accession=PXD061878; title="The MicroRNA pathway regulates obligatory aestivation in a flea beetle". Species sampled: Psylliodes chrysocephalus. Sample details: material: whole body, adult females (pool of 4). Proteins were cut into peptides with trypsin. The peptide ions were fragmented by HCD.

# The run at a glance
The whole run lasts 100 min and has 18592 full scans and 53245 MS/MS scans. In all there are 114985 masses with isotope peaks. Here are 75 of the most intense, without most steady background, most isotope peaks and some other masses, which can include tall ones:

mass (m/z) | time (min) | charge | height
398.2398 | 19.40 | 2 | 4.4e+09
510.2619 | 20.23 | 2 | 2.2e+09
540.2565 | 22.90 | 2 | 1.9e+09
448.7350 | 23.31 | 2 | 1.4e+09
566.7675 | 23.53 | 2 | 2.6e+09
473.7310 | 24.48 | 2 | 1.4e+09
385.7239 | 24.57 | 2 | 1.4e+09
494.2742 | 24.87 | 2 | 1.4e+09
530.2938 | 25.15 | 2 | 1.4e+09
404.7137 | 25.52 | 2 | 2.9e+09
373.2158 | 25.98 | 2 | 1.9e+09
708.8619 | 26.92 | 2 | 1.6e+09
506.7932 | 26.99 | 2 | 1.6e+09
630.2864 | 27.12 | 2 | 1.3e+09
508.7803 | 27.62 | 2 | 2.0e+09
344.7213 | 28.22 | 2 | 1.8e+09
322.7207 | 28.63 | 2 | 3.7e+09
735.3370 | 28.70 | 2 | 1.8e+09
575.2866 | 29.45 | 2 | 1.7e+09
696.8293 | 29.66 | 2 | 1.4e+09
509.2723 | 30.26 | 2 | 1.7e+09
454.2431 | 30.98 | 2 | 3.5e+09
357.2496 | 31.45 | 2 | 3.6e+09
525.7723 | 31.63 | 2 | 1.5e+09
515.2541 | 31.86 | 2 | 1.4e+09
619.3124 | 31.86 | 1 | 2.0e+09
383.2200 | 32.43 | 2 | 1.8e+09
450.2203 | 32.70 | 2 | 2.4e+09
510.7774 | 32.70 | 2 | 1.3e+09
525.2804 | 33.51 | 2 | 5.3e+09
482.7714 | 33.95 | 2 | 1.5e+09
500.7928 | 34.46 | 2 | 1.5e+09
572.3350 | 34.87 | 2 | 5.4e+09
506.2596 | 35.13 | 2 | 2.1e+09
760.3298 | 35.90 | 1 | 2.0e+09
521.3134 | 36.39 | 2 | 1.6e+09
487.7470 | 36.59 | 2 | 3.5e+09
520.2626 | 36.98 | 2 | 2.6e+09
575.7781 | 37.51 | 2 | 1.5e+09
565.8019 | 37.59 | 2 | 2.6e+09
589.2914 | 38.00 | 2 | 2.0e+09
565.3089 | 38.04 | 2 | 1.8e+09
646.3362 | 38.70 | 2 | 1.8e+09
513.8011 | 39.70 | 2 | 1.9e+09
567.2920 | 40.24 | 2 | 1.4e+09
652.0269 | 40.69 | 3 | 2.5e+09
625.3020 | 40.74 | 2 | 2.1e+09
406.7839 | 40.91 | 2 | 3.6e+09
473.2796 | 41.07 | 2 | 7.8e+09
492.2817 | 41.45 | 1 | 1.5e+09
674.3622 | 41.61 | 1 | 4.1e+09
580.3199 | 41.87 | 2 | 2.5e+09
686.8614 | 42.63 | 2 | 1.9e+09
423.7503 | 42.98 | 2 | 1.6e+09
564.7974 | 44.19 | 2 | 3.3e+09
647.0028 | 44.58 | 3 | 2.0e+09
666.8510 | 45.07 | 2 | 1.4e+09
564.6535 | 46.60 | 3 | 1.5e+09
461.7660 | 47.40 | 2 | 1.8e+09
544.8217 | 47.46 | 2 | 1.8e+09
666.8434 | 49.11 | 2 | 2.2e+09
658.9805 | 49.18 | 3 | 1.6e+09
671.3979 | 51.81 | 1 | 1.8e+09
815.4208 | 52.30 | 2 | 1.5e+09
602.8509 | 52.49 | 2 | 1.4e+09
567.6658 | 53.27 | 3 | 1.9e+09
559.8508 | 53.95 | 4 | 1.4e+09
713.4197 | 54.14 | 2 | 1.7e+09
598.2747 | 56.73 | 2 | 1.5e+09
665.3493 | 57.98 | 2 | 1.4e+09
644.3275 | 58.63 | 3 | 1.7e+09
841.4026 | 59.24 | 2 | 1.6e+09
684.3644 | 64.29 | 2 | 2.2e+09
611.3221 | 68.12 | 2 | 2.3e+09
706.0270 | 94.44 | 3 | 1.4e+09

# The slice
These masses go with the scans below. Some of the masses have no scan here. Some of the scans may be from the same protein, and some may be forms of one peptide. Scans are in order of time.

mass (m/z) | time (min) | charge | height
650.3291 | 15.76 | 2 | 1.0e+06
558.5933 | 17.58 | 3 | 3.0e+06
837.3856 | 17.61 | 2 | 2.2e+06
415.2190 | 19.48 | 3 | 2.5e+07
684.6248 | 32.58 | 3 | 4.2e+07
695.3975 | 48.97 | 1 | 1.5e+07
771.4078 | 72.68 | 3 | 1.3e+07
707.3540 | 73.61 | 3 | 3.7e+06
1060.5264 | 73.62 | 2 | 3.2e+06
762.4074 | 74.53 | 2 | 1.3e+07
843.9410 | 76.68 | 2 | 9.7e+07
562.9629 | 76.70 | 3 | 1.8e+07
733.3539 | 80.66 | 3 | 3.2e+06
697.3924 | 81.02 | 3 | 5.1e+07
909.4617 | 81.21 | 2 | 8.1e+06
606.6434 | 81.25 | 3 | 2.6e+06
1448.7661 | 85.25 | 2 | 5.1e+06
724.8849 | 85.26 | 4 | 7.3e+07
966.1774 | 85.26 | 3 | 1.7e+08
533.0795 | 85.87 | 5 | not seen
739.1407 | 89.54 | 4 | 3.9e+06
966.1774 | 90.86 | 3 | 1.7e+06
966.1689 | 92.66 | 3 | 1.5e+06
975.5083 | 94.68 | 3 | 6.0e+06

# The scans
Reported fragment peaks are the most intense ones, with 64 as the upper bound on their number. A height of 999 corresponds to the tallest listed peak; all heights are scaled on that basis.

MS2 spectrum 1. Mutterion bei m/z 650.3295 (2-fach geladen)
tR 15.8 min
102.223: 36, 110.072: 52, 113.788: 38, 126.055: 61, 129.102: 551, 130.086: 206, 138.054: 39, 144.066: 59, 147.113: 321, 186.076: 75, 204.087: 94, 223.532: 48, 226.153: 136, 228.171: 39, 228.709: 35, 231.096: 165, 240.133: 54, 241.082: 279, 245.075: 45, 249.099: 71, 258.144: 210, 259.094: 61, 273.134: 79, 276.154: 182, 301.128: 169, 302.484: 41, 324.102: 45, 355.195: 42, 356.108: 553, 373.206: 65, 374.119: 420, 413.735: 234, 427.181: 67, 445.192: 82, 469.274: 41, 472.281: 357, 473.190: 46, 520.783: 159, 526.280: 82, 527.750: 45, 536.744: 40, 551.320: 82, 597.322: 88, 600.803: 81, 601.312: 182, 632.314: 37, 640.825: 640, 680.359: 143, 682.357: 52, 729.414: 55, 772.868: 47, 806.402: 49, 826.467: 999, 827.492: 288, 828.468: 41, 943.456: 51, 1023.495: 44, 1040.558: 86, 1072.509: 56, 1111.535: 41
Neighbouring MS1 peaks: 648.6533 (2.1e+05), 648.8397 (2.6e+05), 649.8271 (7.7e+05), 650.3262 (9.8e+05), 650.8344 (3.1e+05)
Fragment ions:
147.11  y1 +K
276.15  y2 +E
472.28  y4 +PV
601.31  y5 +E
729.41  y6 +K
826.47  y7 +P
413.74  y7^2
1040.56  y9 +DV
520.78  y9^2
259.09  b2 +EE
374.12  b3 +D
473.19  b4 +V
1023.50  b9
129.10  y1-18
130.09  y1-17
258.14  y2-18
241.08  b2-18
356.11  b3-18
231.10  a2
445.19  a4
640.83  parent-18^2
226.15  int(PK)
245.08  int(ED)
355.20  int(PKE)
551.32  int(PKEPV)
680.36  int(PKEPVE)
Best candidate: EEDVPKEPVEK with an M+1 precursor - very strong, 99%
From: Ubiquitin carboxyl-terminal hydrolase (PSYICH_LOCUS5605, A0A9P0CRN2)

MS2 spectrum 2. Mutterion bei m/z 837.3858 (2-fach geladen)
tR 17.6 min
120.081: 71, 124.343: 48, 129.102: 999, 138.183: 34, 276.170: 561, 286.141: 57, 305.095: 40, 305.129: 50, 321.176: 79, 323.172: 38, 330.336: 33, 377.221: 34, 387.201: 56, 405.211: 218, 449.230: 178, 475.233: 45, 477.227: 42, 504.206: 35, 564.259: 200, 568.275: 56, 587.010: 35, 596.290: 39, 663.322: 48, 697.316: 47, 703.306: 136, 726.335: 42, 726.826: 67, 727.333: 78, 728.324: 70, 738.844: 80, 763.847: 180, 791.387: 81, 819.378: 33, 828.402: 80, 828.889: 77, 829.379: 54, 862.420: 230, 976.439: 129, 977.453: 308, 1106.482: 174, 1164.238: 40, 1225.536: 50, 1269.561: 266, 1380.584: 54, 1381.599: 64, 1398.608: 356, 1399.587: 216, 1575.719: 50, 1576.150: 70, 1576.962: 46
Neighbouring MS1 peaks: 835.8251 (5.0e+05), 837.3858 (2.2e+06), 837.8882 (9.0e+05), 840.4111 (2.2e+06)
Fragment ions:
321.18  y3 +SSK
449.23  y4 +Q
564.26  y5 +D
663.32  y6 +V
791.39  y7 +Q
862.42  y8 +A
977.45  y9 +D
1106.48  y10 +E
1269.56  y11 +Y
1398.61  y12 +E
763.85  y13^2 +K
276.17  b2 +FK
405.21  b3 +E
568.28  b4 +Y
697.32  b5 +E
1225.54  b10
129.10  y1-18
1380.58  y12-18
387.20  b3-18
377.22  a3
120.08  imm(F)
1381.60  y12-18 isotope
Best candidate: FKEYEDAQVDQSSK - very strong, 99%
From: Ubiquitin carboxyl-terminal hydrolase (PSYICH_LOCUS5605, A0A9P0CRN2)

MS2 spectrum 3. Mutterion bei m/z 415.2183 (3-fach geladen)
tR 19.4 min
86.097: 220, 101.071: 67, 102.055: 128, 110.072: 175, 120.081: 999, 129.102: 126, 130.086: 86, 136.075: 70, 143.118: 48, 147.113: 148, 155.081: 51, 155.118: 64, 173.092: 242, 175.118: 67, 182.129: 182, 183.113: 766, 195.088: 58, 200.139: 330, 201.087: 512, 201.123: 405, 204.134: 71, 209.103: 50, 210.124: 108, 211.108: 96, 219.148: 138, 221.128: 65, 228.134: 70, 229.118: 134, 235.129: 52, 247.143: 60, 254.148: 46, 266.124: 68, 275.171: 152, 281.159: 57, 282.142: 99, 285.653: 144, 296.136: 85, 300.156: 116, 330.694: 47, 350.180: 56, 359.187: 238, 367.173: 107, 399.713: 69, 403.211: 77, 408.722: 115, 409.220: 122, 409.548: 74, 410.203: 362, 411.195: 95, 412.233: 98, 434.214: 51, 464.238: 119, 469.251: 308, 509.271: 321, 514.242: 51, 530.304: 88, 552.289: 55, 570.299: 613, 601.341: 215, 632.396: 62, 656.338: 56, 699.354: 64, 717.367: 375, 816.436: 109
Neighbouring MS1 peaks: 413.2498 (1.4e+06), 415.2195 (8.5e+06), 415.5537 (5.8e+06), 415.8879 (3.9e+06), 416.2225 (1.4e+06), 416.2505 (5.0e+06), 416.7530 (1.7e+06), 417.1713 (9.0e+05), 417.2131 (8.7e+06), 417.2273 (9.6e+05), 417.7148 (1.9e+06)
Fragment ions:
147.11  y1 +K
204.13  y2 +G
275.17  y3 +A
412.23  y4 +H
469.25  y5 +G
235.13  y5^2
570.30  y6 +T
285.65  y6^2
717.37  y7 +F
359.19  y7^2
816.44  y8 +V
408.72  y8^2
228.13  b2 +QV
129.10  y1-18
130.09  y1-17
552.29  y6-18
699.35  y7-18
350.18  y7-18^2
399.71  y8-18^2
464.24  y9-18^2
210.12  b2-18
211.11  b2-17
281.16  b3-18
282.14  b3-17
410.20  b4-18
509.27  b5-18
656.34  b6-18
101.07  a1
200.14  a2
409.22  parent-18^3
409.55  parent-17^3
173.09  int(AE-28)
195.09  int(GH)
201.09  int(AE)
201.12  int(EV-28)
209.10  int(HA)
219.15  int(VF-28)
229.12  int(EV)
247.14  int(VF)
266.12  int(GHA)
296.14  int(TGH)
300.16  int(VAE)
367.17  int(TGHA)
102.06  imm(E)
110.07  imm(H)
120.08  imm(F)
Best candidate: QVAEVFTGHAGK - very strong, 99%
From: ATP synthase subunit beta (PSYICH_LOCUS10510, A0A9P0GE64)

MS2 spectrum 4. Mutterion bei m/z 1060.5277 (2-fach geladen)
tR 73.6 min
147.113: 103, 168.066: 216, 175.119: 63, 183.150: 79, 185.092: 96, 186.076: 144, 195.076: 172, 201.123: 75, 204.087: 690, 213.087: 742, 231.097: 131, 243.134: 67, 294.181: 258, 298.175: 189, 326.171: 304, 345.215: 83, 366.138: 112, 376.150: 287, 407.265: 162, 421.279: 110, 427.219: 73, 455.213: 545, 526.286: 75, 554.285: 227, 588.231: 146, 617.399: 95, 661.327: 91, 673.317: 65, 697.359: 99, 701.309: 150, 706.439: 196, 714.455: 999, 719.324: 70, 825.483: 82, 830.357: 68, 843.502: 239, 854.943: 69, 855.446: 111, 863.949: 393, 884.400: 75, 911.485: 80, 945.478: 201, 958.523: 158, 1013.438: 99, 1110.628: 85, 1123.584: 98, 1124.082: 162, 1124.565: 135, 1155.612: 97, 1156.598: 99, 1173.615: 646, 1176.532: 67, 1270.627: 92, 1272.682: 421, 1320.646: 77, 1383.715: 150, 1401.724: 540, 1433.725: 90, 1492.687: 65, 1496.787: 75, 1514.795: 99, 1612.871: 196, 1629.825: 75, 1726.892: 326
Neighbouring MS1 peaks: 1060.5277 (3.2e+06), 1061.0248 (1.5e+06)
Fragment ions:
147.11  y1 +K
294.18  y2 +F
407.27  y3 +L
617.40  y5 +PL
714.46  y6 +P
843.50  y7 +E
958.52  y8 +D
1173.62  y10 +NT
1272.68  y11 +V
1401.72  y12 +E
1629.83  y14 +DI
1726.89  y15 +P
863.95  y15^2
945.48  y16^2 +Y
231.10  b2 +ET
719.32  b6
825.48  y7-18
1155.61  y10-18
1383.72  y12-18
1496.79  y13-18
854.94  y15-18^2
213.09  b2-18
376.15  b3-18
588.23  b5-18
701.31  b6-18
830.36  b7-18
243.13  int(IE)
326.17  int(PDI)
421.28  int(PPLL)
455.21  int(PDIE)
554.29  int(PDIEV)
855.45  y15-18^2 isotope
Best candidate: ETYPDIEVNTDEPPLLFK - very strong, 99%
From: Ubiquitin carboxyl-terminal hydrolase (PSYICH_LOCUS5605, A0A9P0CRN2)

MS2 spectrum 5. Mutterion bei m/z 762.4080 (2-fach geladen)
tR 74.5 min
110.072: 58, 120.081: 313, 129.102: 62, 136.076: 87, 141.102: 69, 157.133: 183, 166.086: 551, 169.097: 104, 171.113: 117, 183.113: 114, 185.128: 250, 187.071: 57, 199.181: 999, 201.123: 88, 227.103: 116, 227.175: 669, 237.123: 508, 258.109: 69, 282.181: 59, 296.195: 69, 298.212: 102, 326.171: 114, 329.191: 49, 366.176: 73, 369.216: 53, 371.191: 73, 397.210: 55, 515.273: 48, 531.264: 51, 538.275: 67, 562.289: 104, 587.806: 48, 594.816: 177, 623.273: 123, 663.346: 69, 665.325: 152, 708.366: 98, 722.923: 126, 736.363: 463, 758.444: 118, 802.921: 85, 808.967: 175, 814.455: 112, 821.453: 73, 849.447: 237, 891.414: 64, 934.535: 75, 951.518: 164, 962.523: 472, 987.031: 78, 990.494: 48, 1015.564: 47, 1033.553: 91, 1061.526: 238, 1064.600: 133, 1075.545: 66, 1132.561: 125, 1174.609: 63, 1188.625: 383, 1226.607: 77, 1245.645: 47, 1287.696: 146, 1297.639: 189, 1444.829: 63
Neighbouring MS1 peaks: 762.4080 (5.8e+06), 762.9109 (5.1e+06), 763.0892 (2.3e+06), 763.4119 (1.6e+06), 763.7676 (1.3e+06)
Fragment ions:
166.09  y1 +F
237.12  y2 +A
562.29  y5 +PEV
1226.61  y11
1297.64  y12 +A
227.18  b2 +IL
298.21  b3 +A
849.45  b8
962.52  b9 +L
1188.63  b11 +PE
594.82  b11^2
1287.70  b12 +V
199.18  a2
821.45  a8
934.54  a9
157.13  int(LA-28)
171.11  int(VA)
185.13  int(LA)
187.07  int(GE)
227.10  int(PE)
258.11  int(AGE)
326.17  int(PEV)
366.18  int(LDH)
371.19  int(LAGE)
397.21  int(PEVA)
110.07  imm(H)
120.08  imm(F)
Best candidate: ILAGELDHLPEVAF - very strong, 99%
From: ATP synthase subunit beta (PSYICH_LOCUS10510, A0A9P0GE64)

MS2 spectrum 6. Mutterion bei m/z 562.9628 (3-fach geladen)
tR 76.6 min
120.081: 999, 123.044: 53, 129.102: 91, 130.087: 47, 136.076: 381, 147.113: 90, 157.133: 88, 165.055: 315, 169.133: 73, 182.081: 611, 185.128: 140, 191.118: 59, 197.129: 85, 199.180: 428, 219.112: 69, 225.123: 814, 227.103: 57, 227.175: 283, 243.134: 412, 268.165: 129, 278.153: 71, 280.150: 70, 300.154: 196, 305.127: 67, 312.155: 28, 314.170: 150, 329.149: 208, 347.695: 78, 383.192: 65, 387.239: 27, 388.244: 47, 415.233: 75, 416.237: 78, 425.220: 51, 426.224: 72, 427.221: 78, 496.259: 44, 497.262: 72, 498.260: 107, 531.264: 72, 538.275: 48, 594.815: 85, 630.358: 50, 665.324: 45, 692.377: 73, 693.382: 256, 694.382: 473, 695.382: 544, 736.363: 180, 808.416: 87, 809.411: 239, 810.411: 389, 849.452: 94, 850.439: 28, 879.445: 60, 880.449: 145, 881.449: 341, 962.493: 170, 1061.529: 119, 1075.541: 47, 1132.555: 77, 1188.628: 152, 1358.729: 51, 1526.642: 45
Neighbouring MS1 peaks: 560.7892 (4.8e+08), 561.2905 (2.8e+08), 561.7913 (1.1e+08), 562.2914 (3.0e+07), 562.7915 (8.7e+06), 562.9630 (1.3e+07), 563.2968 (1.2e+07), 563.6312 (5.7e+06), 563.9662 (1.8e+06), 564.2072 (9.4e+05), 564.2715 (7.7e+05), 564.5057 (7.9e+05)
Compared with scan 5, this peptide measures about 163.07 Da heavier. Shared peaks include scan 5's b2, b8, b11 and b11^2. Shifted by that mass: that scan's y1 to 329.15 (y2 here).
Fragment ions:
182.08  y1 +Y
329.15  y2 +F
227.18  b2 +IL
849.45  b8
1188.63  b11 +LPE
594.82  b11^2
1358.73  b13 +VA
694.38  b7-18
199.18  a2
300.15  int(GEL)
120.08  imm(F)
136.08  imm(Y)
Best candidate: ILAGELDHLPEVAFY - strong, 85% / something else - very weak, 15%
From: ATP synthase subunit beta (PSYICH_LOCUS10510, A0A9P0GE64)

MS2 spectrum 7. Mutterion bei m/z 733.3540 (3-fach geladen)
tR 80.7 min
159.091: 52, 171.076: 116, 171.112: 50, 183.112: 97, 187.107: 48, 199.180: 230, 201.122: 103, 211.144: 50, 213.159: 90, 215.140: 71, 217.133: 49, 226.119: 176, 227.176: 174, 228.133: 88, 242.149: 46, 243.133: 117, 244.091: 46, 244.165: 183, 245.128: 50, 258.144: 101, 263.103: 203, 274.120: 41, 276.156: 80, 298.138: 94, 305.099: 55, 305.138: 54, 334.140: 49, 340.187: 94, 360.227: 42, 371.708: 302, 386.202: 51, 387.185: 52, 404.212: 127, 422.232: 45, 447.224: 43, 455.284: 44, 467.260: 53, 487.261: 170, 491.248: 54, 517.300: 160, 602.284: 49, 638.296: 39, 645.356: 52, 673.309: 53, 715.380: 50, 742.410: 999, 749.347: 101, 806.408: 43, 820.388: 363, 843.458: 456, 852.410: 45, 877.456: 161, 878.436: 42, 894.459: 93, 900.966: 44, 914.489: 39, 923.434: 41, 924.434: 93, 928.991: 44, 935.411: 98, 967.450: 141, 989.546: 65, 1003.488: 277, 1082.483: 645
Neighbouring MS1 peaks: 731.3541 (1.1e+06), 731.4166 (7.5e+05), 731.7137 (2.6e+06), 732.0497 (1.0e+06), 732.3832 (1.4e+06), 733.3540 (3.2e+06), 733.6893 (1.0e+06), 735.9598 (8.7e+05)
Fragment ions:
276.16  y2 +EK
404.21  y3 +Q
517.30  y4 +L
645.36  y5 +Q
742.41  y6 +P
371.71  y6^2
843.46  y7 +T
422.23  y7^2
1003.49  y8 +C[Carbamidomethyl]
245.13  b2 +FP
487.26  b4 +LE
749.35  b6 +FD
820.39  b7 +A
967.45  b8 +F
1082.48  b9 +D
258.14  y2-18
386.20  y3-18
387.19  y3-17
217.13  a2
211.14  int(PL)
215.14  int(LE-28)
226.12  int(PQ)
242.15  int(QL)
243.13  int(LE)
263.10  int(FD)
274.12  int(LC[Carbamidomethyl])
334.14  int(FDA)
340.19  int(PLE)
447.22  int(AFDL)
467.26  int(PQLQ)
602.28  int(PLEFD)
Best candidate: FPLEFDAFDLC[Carbamidomethyl]TPQLQEK - very strong, 99%
From: Ubiquitin carboxyl-terminal hydrolase (PSYICH_LOCUS5605, A0A9P0CRN2)

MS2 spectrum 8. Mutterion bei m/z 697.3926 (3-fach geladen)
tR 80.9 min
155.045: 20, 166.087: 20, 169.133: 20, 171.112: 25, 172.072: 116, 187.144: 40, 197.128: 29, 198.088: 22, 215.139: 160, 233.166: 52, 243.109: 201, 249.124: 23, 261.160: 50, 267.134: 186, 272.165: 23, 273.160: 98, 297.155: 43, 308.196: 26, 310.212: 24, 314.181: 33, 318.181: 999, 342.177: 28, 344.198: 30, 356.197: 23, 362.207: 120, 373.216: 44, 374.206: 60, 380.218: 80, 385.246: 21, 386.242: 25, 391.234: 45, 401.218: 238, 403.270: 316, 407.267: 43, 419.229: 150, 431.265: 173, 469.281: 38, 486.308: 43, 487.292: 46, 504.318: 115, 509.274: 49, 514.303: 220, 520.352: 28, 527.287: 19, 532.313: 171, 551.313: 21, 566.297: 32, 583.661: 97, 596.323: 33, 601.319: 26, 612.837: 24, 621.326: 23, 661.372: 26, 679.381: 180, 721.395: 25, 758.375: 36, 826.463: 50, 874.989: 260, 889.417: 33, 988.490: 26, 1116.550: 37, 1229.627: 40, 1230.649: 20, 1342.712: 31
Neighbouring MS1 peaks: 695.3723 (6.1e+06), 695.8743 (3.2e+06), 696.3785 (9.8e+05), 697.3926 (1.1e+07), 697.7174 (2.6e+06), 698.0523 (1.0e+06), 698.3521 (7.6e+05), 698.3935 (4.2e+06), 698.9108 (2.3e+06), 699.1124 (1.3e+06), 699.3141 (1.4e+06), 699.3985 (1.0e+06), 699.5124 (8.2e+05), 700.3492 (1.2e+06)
Fragment ions:
758.38  y6
889.42  y7 +M
988.49  y8 +V
1116.55  y9 +Q
1229.63  y10 +L
1342.71  y11 +L
721.40  y12^2 +V
826.46  y14^2 +PI
874.99  y15^2 +P
172.07  b2 +GN
243.11  b3 +A
342.18  b4 +V
155.05  b2-17
314.18  a4
Best candidate: GNAVPPIVLLQVMHMAFPR - strong, 90%
From: Ubiquitin carboxyl-terminal hydrolase (PSYICH_LOCUS5605, A0A9P0CRN2)

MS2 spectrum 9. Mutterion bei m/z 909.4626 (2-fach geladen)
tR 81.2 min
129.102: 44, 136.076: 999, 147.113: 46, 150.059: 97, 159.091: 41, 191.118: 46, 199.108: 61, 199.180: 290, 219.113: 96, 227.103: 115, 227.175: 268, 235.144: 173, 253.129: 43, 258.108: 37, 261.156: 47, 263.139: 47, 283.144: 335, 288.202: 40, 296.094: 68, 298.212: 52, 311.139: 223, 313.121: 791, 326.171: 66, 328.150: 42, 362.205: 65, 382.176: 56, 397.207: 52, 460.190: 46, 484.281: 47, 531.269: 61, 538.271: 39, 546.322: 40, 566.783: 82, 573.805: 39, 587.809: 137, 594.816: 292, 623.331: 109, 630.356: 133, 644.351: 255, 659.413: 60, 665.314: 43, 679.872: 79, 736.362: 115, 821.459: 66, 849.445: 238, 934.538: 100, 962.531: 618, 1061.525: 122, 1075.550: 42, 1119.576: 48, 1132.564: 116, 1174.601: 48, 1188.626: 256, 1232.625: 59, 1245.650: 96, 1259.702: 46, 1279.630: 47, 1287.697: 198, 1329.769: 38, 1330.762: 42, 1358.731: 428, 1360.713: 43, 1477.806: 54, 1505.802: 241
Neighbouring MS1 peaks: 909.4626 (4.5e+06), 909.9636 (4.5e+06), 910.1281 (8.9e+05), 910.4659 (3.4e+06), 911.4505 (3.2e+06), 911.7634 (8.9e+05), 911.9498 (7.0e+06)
Relative to scan 6, the neutral mass is about 131.04 Da heavier. The peaks in common include scan 6's b2, b8, b11, b11^2 and b13. Shifted by that mass: that scan's y1 to 313.12 (y2 here), y2 to 460.19 (y3 here).
Fragment ions:
150.06  y1 +M
313.12  y2 +Y
460.19  y3 +F
227.18  b2 +IL
298.21  b3 +A
484.28  b5 +GE
849.45  b8 +LDH
962.53  b9 +L
1188.63  b11 +PE
594.82  b11^2
1287.70  b12 +V
644.35  b12^2
1358.73  b13 +A
679.87  b13^2
1505.80  b14 +F
199.18  a2
934.54  a9
1259.70  a12
1477.81  a14
191.12  int(AF-28)
199.11  int(PE-28)
219.11  int(AF)
227.10  int(PE)
258.11  int(AGE)
283.14  int(FY-28)
311.14  int(FY)
326.17  int(PEV)
382.18  int(AFY)
397.21  int(PEVA)
136.08  imm(Y)
Best candidate: ILAGELDHLPEVAFYM - very strong, 99%
From: ATP synthase subunit beta (PSYICH_LOCUS10510, A0A9P0GE64)

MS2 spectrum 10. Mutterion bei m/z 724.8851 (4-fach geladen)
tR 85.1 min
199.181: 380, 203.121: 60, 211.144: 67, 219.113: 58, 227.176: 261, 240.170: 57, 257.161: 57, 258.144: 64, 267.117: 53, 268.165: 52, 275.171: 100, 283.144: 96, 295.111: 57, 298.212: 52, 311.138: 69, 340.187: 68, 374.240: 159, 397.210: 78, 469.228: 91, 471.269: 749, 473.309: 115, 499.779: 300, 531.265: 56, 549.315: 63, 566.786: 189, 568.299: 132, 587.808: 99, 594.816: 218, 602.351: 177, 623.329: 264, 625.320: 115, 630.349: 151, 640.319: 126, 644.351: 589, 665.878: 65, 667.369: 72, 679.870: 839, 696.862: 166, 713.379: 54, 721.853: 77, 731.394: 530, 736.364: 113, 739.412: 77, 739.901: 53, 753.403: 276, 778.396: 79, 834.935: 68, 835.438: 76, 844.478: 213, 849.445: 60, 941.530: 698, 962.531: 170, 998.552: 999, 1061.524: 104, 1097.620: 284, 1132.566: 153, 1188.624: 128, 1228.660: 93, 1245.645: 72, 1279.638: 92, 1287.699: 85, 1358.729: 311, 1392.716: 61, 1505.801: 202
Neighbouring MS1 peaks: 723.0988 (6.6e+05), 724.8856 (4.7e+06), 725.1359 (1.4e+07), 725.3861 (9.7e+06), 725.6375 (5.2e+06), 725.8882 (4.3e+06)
Against scan 9, the neutral mass is about 1078.60 Da heavier. The peaks in common include scan 9's b9, b11, b11^2, b12, b12^2, b13, b13^2 and b14. Moved by the same mass: scan 9's y1 to 1228.66 (y11 here).
Fragment ions:
275.17  y2 +QK
374.24  y3 +V
473.31  y4 +V
602.35  y5 +E
731.39  y6 +E
844.48  y7 +I
941.53  y8 +P
471.27  y8^2
998.55  y9 +G
499.78  y9^2
1097.62  y10 +V
549.32  y10^2
1228.66  y11 +M
227.18  b2 +IL
298.21  b3 +A
849.45  b8
962.53  b9 +L
1188.62  b11 +PE
594.82  b11^2
1287.70  b12 +V
644.35  b12^2
1358.73  b13 +A
679.87  b13^2
1505.80  b14 +F
753.40  b14^2
834.94  b15^2 +Y
257.16  y2-18
258.14  y2-17
713.38  y6-18
199.18  a2
211.14  int(LP)
219.11  int(AF)
267.12  int(YM-28)
268.17  int(GPI)
283.14  int(FY-28)
295.11  int(YM)
311.14  int(FY)
340.19  int(LPE)
397.21  int(PEVA)
469.23  int(PIEE)
568.30  int(PIEEV)
667.37  int(PIEEVV)
835.44  b15^2 isotope
Best candidate: ILAGELDHLPEVAFYMVGPIEEVVQK - very strong, 99%
From: ATP synthase subunit beta (PSYICH_LOCUS10510, A0A9P0GE64)

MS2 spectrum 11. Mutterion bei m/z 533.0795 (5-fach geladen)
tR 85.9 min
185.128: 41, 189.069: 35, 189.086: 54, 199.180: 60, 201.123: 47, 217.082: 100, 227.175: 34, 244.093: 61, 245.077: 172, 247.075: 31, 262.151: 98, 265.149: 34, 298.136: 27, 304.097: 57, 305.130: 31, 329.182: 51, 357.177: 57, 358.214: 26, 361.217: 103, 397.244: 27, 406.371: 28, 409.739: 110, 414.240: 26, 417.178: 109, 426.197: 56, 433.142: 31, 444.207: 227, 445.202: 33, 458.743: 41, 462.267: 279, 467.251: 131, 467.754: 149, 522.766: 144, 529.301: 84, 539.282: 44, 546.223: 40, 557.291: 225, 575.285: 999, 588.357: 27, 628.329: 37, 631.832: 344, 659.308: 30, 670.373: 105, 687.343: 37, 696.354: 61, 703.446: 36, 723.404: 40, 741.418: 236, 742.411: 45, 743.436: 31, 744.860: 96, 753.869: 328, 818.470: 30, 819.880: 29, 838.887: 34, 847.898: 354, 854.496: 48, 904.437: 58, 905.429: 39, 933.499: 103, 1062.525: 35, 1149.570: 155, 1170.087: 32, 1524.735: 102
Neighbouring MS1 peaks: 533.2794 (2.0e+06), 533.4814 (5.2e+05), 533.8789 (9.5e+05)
Fragment ions:
262.15  y2 +SR
361.22  y3 +V
462.27  y4 +T
703.45  y6 +KL
818.47  y7 +D
409.74  y7^2
933.50  y8 +D
467.25  y8^2
1062.53  y9 +E
1149.57  y10 +S
575.29  y10^2
631.83  y11^2 +L
696.35  y12^2 +E
753.87  y13^2 +D
847.90  y15^2 +GM
904.44  y16^2 +L
201.12  b2 +SL
329.18  b3 +Q
444.21  b4 +D
557.29  b5 +I
670.37  b6 +I
741.42  b7 +A
854.50  b8 +I
458.74  y8-17^2
522.77  y9-18^2
687.34  y12-18^2
744.86  y13-18^2
838.89  y15-18^2
426.20  b4-18
539.28  b5-18
723.40  b7-18
529.30  a5
185.13  int(IA)
189.07  int(GM)
189.09  int(SE-28)
199.18  int(II-28)
217.08  int(SE)
227.18  int(II)
244.09  int(QD)
245.08  int(DE)
247.08  int(MD)
304.10  int(GMD)
357.18  int(LQD)
417.18  int(LGMD)
467.75  y8^2 isotope
Best candidate: SLQDIIAILGMDELSEDDKLTVSR - very strong, 99%
From: ATP synthase subunit beta (PSYICH_LOCUS10510, A0A9P0GE64)

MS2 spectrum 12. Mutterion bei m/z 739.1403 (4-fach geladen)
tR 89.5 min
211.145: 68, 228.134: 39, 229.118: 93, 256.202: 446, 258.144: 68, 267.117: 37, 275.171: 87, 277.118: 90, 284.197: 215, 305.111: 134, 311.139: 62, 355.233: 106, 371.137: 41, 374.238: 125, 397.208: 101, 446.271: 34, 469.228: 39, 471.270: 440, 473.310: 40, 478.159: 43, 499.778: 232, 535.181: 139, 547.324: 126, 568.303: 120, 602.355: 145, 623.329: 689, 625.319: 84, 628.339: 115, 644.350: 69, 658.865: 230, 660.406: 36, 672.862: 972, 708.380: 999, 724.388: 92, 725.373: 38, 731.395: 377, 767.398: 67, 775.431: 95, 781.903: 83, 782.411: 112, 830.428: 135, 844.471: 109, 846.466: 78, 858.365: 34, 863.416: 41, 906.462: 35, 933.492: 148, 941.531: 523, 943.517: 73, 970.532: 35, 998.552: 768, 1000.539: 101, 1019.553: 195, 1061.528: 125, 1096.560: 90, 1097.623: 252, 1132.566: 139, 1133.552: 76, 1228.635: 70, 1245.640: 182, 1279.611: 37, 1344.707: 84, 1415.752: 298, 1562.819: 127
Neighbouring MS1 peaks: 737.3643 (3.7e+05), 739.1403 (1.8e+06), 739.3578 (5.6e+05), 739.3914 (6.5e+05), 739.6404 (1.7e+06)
Relative to scan 10, this peptide measures about 57.02 Da heavier. Shared peaks include scan 10's y5, y6, y7, y8, y8^2, y9, y9^2 and y10. Shifted by that mass: that scan's b2 to 284.20, b3 to 355.23, b8 to 906.46, b9 to 1019.55, b11 to 1245.64.
Fragment ions:
275.17  y2 +QK
374.24  y3 +V
473.31  y4 +V
602.36  y5 +E
731.40  y6 +E
844.47  y7 +I
941.53  y8 +P
471.27  y8^2
998.55  y9 +G
499.78  y9^2
1097.62  y10 +V
767.40  y20^3
284.20  b2 +[Carbamidomethyl]-IL
355.23  b3 +A
906.46  b8
1019.55  b9 +L
1245.64  b11 +PE
623.33  b11^2
1344.71  b12 +V
672.86  b12^2
1415.75  b13 +A
708.38  b13^2
1562.82  b14 +F
781.90  b14^2
258.14  y2-17
256.20  a2
211.15  int(LP)
228.13  int(VQ)
229.12  int(LD)
311.14  int(FY)
397.21  int(PEVA)
469.23  int(PIEE)
782.41  b14^2 isotope
Best candidate: [Carbamidomethyl]-ILAGELDHLPEVAFYMVGPIEEVVQK - weak, 55% / something else - weak, 45%
From: ATP synthase subunit beta (PSYICH_LOCUS10510, A0A9P0GE64), if the peptide is right

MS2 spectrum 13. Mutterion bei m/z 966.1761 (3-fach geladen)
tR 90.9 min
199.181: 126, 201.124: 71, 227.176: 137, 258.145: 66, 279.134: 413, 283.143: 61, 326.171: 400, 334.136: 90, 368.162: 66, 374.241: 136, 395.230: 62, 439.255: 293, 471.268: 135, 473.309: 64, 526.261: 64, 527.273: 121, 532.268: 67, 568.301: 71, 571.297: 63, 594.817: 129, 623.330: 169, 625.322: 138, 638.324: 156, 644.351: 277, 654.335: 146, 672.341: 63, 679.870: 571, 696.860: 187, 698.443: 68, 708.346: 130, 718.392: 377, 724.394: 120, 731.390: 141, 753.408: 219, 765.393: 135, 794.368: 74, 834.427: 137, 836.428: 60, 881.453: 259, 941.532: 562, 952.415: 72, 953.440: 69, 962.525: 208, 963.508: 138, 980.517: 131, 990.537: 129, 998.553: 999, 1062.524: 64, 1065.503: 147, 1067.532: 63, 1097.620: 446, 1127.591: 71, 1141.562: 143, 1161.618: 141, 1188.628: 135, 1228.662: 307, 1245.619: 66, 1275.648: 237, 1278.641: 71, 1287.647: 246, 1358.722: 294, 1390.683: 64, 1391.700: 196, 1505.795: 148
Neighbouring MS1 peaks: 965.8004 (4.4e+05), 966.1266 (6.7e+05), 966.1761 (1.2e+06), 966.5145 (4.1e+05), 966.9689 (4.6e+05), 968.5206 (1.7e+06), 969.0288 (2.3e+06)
Same neutral mass as scan 10, at another charge, but 6 min later. The peaks in common include that scan's y3, y4, y6, y8, y8^2, y9, y10 and y11.
Fragment ions:
374.24  y3 +VQK
473.31  y4 +V
731.39  y6 +EE
941.53  y8 +PI
471.27  y8^2
998.55  y9 +G
1097.62  y10 +V
1228.66  y11 +M
227.18  b2 +IL
962.53  b9
1188.63  b11 +PE
594.82  b11^2
644.35  b12^2 +V
1358.72  b13 +A
679.87  b13^2
1505.80  b14 +F
753.41  b14^2
258.15  y2-17
199.18  a2
326.17  int(PEV)
439.26  int(LPEV)
568.30  int(PIEEV)
Best candidate: ILAGELDHLPEVAFYMVGPIEEVVQK - very strong, 99%
From: ATP synthase subunit beta (PSYICH_LOCUS10510, A0A9P0GE64)

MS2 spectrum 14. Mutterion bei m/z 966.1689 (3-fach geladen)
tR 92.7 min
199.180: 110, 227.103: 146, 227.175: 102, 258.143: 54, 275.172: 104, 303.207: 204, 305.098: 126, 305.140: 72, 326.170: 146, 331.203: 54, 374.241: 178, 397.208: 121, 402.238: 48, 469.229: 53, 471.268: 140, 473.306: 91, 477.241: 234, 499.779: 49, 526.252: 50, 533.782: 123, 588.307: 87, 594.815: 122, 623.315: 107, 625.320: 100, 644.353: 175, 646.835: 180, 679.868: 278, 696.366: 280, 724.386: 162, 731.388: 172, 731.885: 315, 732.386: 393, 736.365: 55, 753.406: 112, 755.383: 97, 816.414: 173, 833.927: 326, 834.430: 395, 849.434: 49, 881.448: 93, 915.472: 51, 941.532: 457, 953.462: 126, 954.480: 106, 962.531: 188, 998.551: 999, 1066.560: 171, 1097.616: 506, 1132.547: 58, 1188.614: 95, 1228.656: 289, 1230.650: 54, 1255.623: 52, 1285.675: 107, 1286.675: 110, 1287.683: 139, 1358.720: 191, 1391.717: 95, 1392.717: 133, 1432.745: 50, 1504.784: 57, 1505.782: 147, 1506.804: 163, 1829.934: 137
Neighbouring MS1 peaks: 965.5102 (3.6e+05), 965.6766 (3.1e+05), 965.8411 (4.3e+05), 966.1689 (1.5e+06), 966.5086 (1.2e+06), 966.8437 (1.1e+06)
Same precursor as scan 13, but 2 min later. Shared peaks include that scan's y3, y4, y6, y8, y8^2, y9, y10 and y11.
Fragment ions:
275.17  y2 +QK
374.24  y3 +V
473.31  y4 +V
731.39  y6 +EE
941.53  y8 +PI
471.27  y8^2
998.55  y9 +G
499.78  y9^2
1097.62  y10 +V
1228.66  y11 +M
1391.72  y12 +Y
696.37  y12^2
227.18  b2 +IL
849.43  b8
962.53  b9 +L
1188.61  b11 +PE
594.82  b11^2
1287.68  b12 +V
644.35  b12^2
1358.72  b13 +A
679.87  b13^2
1505.78  b14 +F
753.41  b14^2
258.14  y2-17
199.18  a2
227.10  int(PE)
326.17  int(PEV)
397.21  int(PEVA)
469.23  int(PIEE)
477.24  int(HLPE)
1392.72  y12 isotope
Best candidate: ILAGELDHLPEVAFYMVGPIEEVVQK - strong, 90%
From: ATP synthase subunit beta (PSYICH_LOCUS10510, A0A9P0GE64)

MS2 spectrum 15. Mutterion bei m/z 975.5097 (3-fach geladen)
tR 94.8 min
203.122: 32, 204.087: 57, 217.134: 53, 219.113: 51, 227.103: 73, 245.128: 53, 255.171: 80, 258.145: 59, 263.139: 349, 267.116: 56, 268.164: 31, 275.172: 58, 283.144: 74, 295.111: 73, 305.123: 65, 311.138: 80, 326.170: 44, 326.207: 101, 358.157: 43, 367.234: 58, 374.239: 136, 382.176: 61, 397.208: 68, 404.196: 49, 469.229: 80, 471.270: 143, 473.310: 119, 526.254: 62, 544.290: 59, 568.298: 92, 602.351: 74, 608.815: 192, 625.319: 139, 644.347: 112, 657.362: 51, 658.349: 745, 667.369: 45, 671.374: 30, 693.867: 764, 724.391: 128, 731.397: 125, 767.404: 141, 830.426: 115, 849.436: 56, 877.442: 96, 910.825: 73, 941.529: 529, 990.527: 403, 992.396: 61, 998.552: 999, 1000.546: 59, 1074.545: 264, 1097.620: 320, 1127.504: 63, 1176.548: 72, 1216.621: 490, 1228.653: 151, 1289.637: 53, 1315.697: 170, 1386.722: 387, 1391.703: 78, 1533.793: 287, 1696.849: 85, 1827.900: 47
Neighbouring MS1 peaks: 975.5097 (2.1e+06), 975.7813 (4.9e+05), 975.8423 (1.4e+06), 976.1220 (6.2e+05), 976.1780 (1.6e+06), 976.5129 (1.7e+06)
Against scan 10, this peptide measures about 28.00 Da heavier. The peaks in common include that scan's y4, y5, y6, y8, y8^2, y9, y10 and y11. Shifted by that mass: that scan's b2 to 255.17, b3 to 326.21, b8 to 877.44, b9 to 990.53, b11 to 1216.62.
Fragment ions:
275.17  y2 +QK
374.24  y3 +V
473.31  y4 +V
602.35  y5 +E
731.40  y6 +E
941.53  y8 +PI
471.27  y8^2
998.55  y9 +G
1097.62  y10 +V
1228.65  y11 +M
255.17  b2 +[Formyl]-IL
326.21  b3 +A
877.44  b8
990.53  b9 +L
544.29  b10^2 +P
1216.62  b11 +E
608.82  b11^2
1315.70  b12 +V
658.35  b12^2
1386.72  b13 +A
693.87  b13^2
1533.79  b14 +F
767.40  b14^2
1696.85  b15 +Y
1827.90  b16 +M
258.15  y2-17
219.11  int(AF)
227.10  int(PE)
267.12  int(YM-28)
268.16  int(GPI)
283.14  int(FY-28)
295.11  int(YM)
311.14  int(FY)
326.17  int(PEV)
367.23  int(VGPI)
382.18  int(AFY)
397.21  int(PEVA)
469.23  int(PIEE)
568.30  int(PIEEV)
667.37  int(PIEEVV)
Best candidate: [Formyl]-ILAGELDHLPEVAFYMVGPIEEVVQK - moderate, 70% / something else - very weak, 30%
From: ATP synthase subunit beta (PSYICH_LOCUS10510, A0A9P0GE64), if the peptide is right

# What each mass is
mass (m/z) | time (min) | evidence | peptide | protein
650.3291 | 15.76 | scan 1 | EEDVPKEPVEK with an M+1 precursor | Ubiquitin carboxyl-terminal hydrolase (A0A9P0CRN2)
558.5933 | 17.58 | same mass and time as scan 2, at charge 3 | FKEYEDAQVDQSSK | Ubiquitin carboxyl-terminal hydrolase (A0A9P0CRN2)
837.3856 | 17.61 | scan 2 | FKEYEDAQVDQSSK | Ubiquitin carboxyl-terminal hydrolase (A0A9P0CRN2)
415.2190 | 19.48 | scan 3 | QVAEVFTGHAGK | ATP synthase subunit beta (A0A9P0GE64)
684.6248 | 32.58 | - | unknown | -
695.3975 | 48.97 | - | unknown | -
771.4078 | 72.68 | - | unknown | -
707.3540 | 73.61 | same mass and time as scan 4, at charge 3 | ETYPDIEVNTDEPPLLFK | Ubiquitin carboxyl-terminal hydrolase (A0A9P0CRN2)
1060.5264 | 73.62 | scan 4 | ETYPDIEVNTDEPPLLFK | Ubiquitin carboxyl-terminal hydrolase (A0A9P0CRN2)
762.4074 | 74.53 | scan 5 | ILAGELDHLPEVAF | ATP synthase subunit beta (A0A9P0GE64)
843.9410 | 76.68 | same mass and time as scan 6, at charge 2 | ILAGELDHLPEVAFY | ATP synthase subunit beta (A0A9P0GE64)
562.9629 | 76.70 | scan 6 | ILAGELDHLPEVAFY | ATP synthase subunit beta (A0A9P0GE64)
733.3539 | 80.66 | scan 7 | FPLEFDAFDLC[Carbamidomethyl]TPQLQEK | Ubiquitin carboxyl-terminal hydrolase (A0A9P0CRN2)
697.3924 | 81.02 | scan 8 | GNAVPPIVLLQVMHMAFPR | Ubiquitin carboxyl-terminal hydrolase (A0A9P0CRN2)
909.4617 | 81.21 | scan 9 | ILAGELDHLPEVAFYM | ATP synthase subunit beta (A0A9P0GE64)
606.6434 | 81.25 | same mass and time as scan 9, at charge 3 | ILAGELDHLPEVAFYM | ATP synthase subunit beta (A0A9P0GE64)
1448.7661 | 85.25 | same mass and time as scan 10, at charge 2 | ILAGELDHLPEVAFYMVGPIEEVVQK | ATP synthase subunit beta (A0A9P0GE64)
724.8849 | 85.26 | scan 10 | ILAGELDHLPEVAFYMVGPIEEVVQK | ATP synthase subunit beta (A0A9P0GE64)
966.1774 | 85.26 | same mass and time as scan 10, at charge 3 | ILAGELDHLPEVAFYMVGPIEEVVQK | ATP synthase subunit beta (A0A9P0GE64)
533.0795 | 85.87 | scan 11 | SLQDIIAILGMDELSEDDKLTVSR | ATP synthase subunit beta (A0A9P0GE64)
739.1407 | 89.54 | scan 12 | [Carbamidomethyl]-ILAGELDHLPEVAFYMVGPIEEVVQK (uncertain) | ATP synthase subunit beta (A0A9P0GE64), if the peptide is right
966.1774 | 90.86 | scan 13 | ILAGELDHLPEVAFYMVGPIEEVVQK | ATP synthase subunit beta (A0A9P0GE64)
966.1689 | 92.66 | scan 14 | ILAGELDHLPEVAFYMVGPIEEVVQK | ATP synthase subunit beta (A0A9P0GE64)
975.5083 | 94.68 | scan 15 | [Formyl]-ILAGELDHLPEVAFYMVGPIEEVVQK (uncertain) | ATP synthase subunit beta (A0A9P0GE64), if the peptide is right

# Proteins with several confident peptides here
- Scans 1, 2, 4, 7 and 8: 5 peptides of Ubiquitin carboxyl-terminal hydrolase (PSYICH_LOCUS5605, A0A9P0CRN2). These scans cover residues 13-30, 76-86, 167-185, 338-355 and 363-376 of its 491 residues.
- Scans 3, 5, 6, 9, 10, 11, 13 and 14: 6 peptides of ATP synthase subunit beta (PSYICH_LOCUS10510, A0A9P0GE64). These scans cover residues 423-446, 459-470 and 484-509 of its 517 residues. Scans 12 and 15 may belong here too.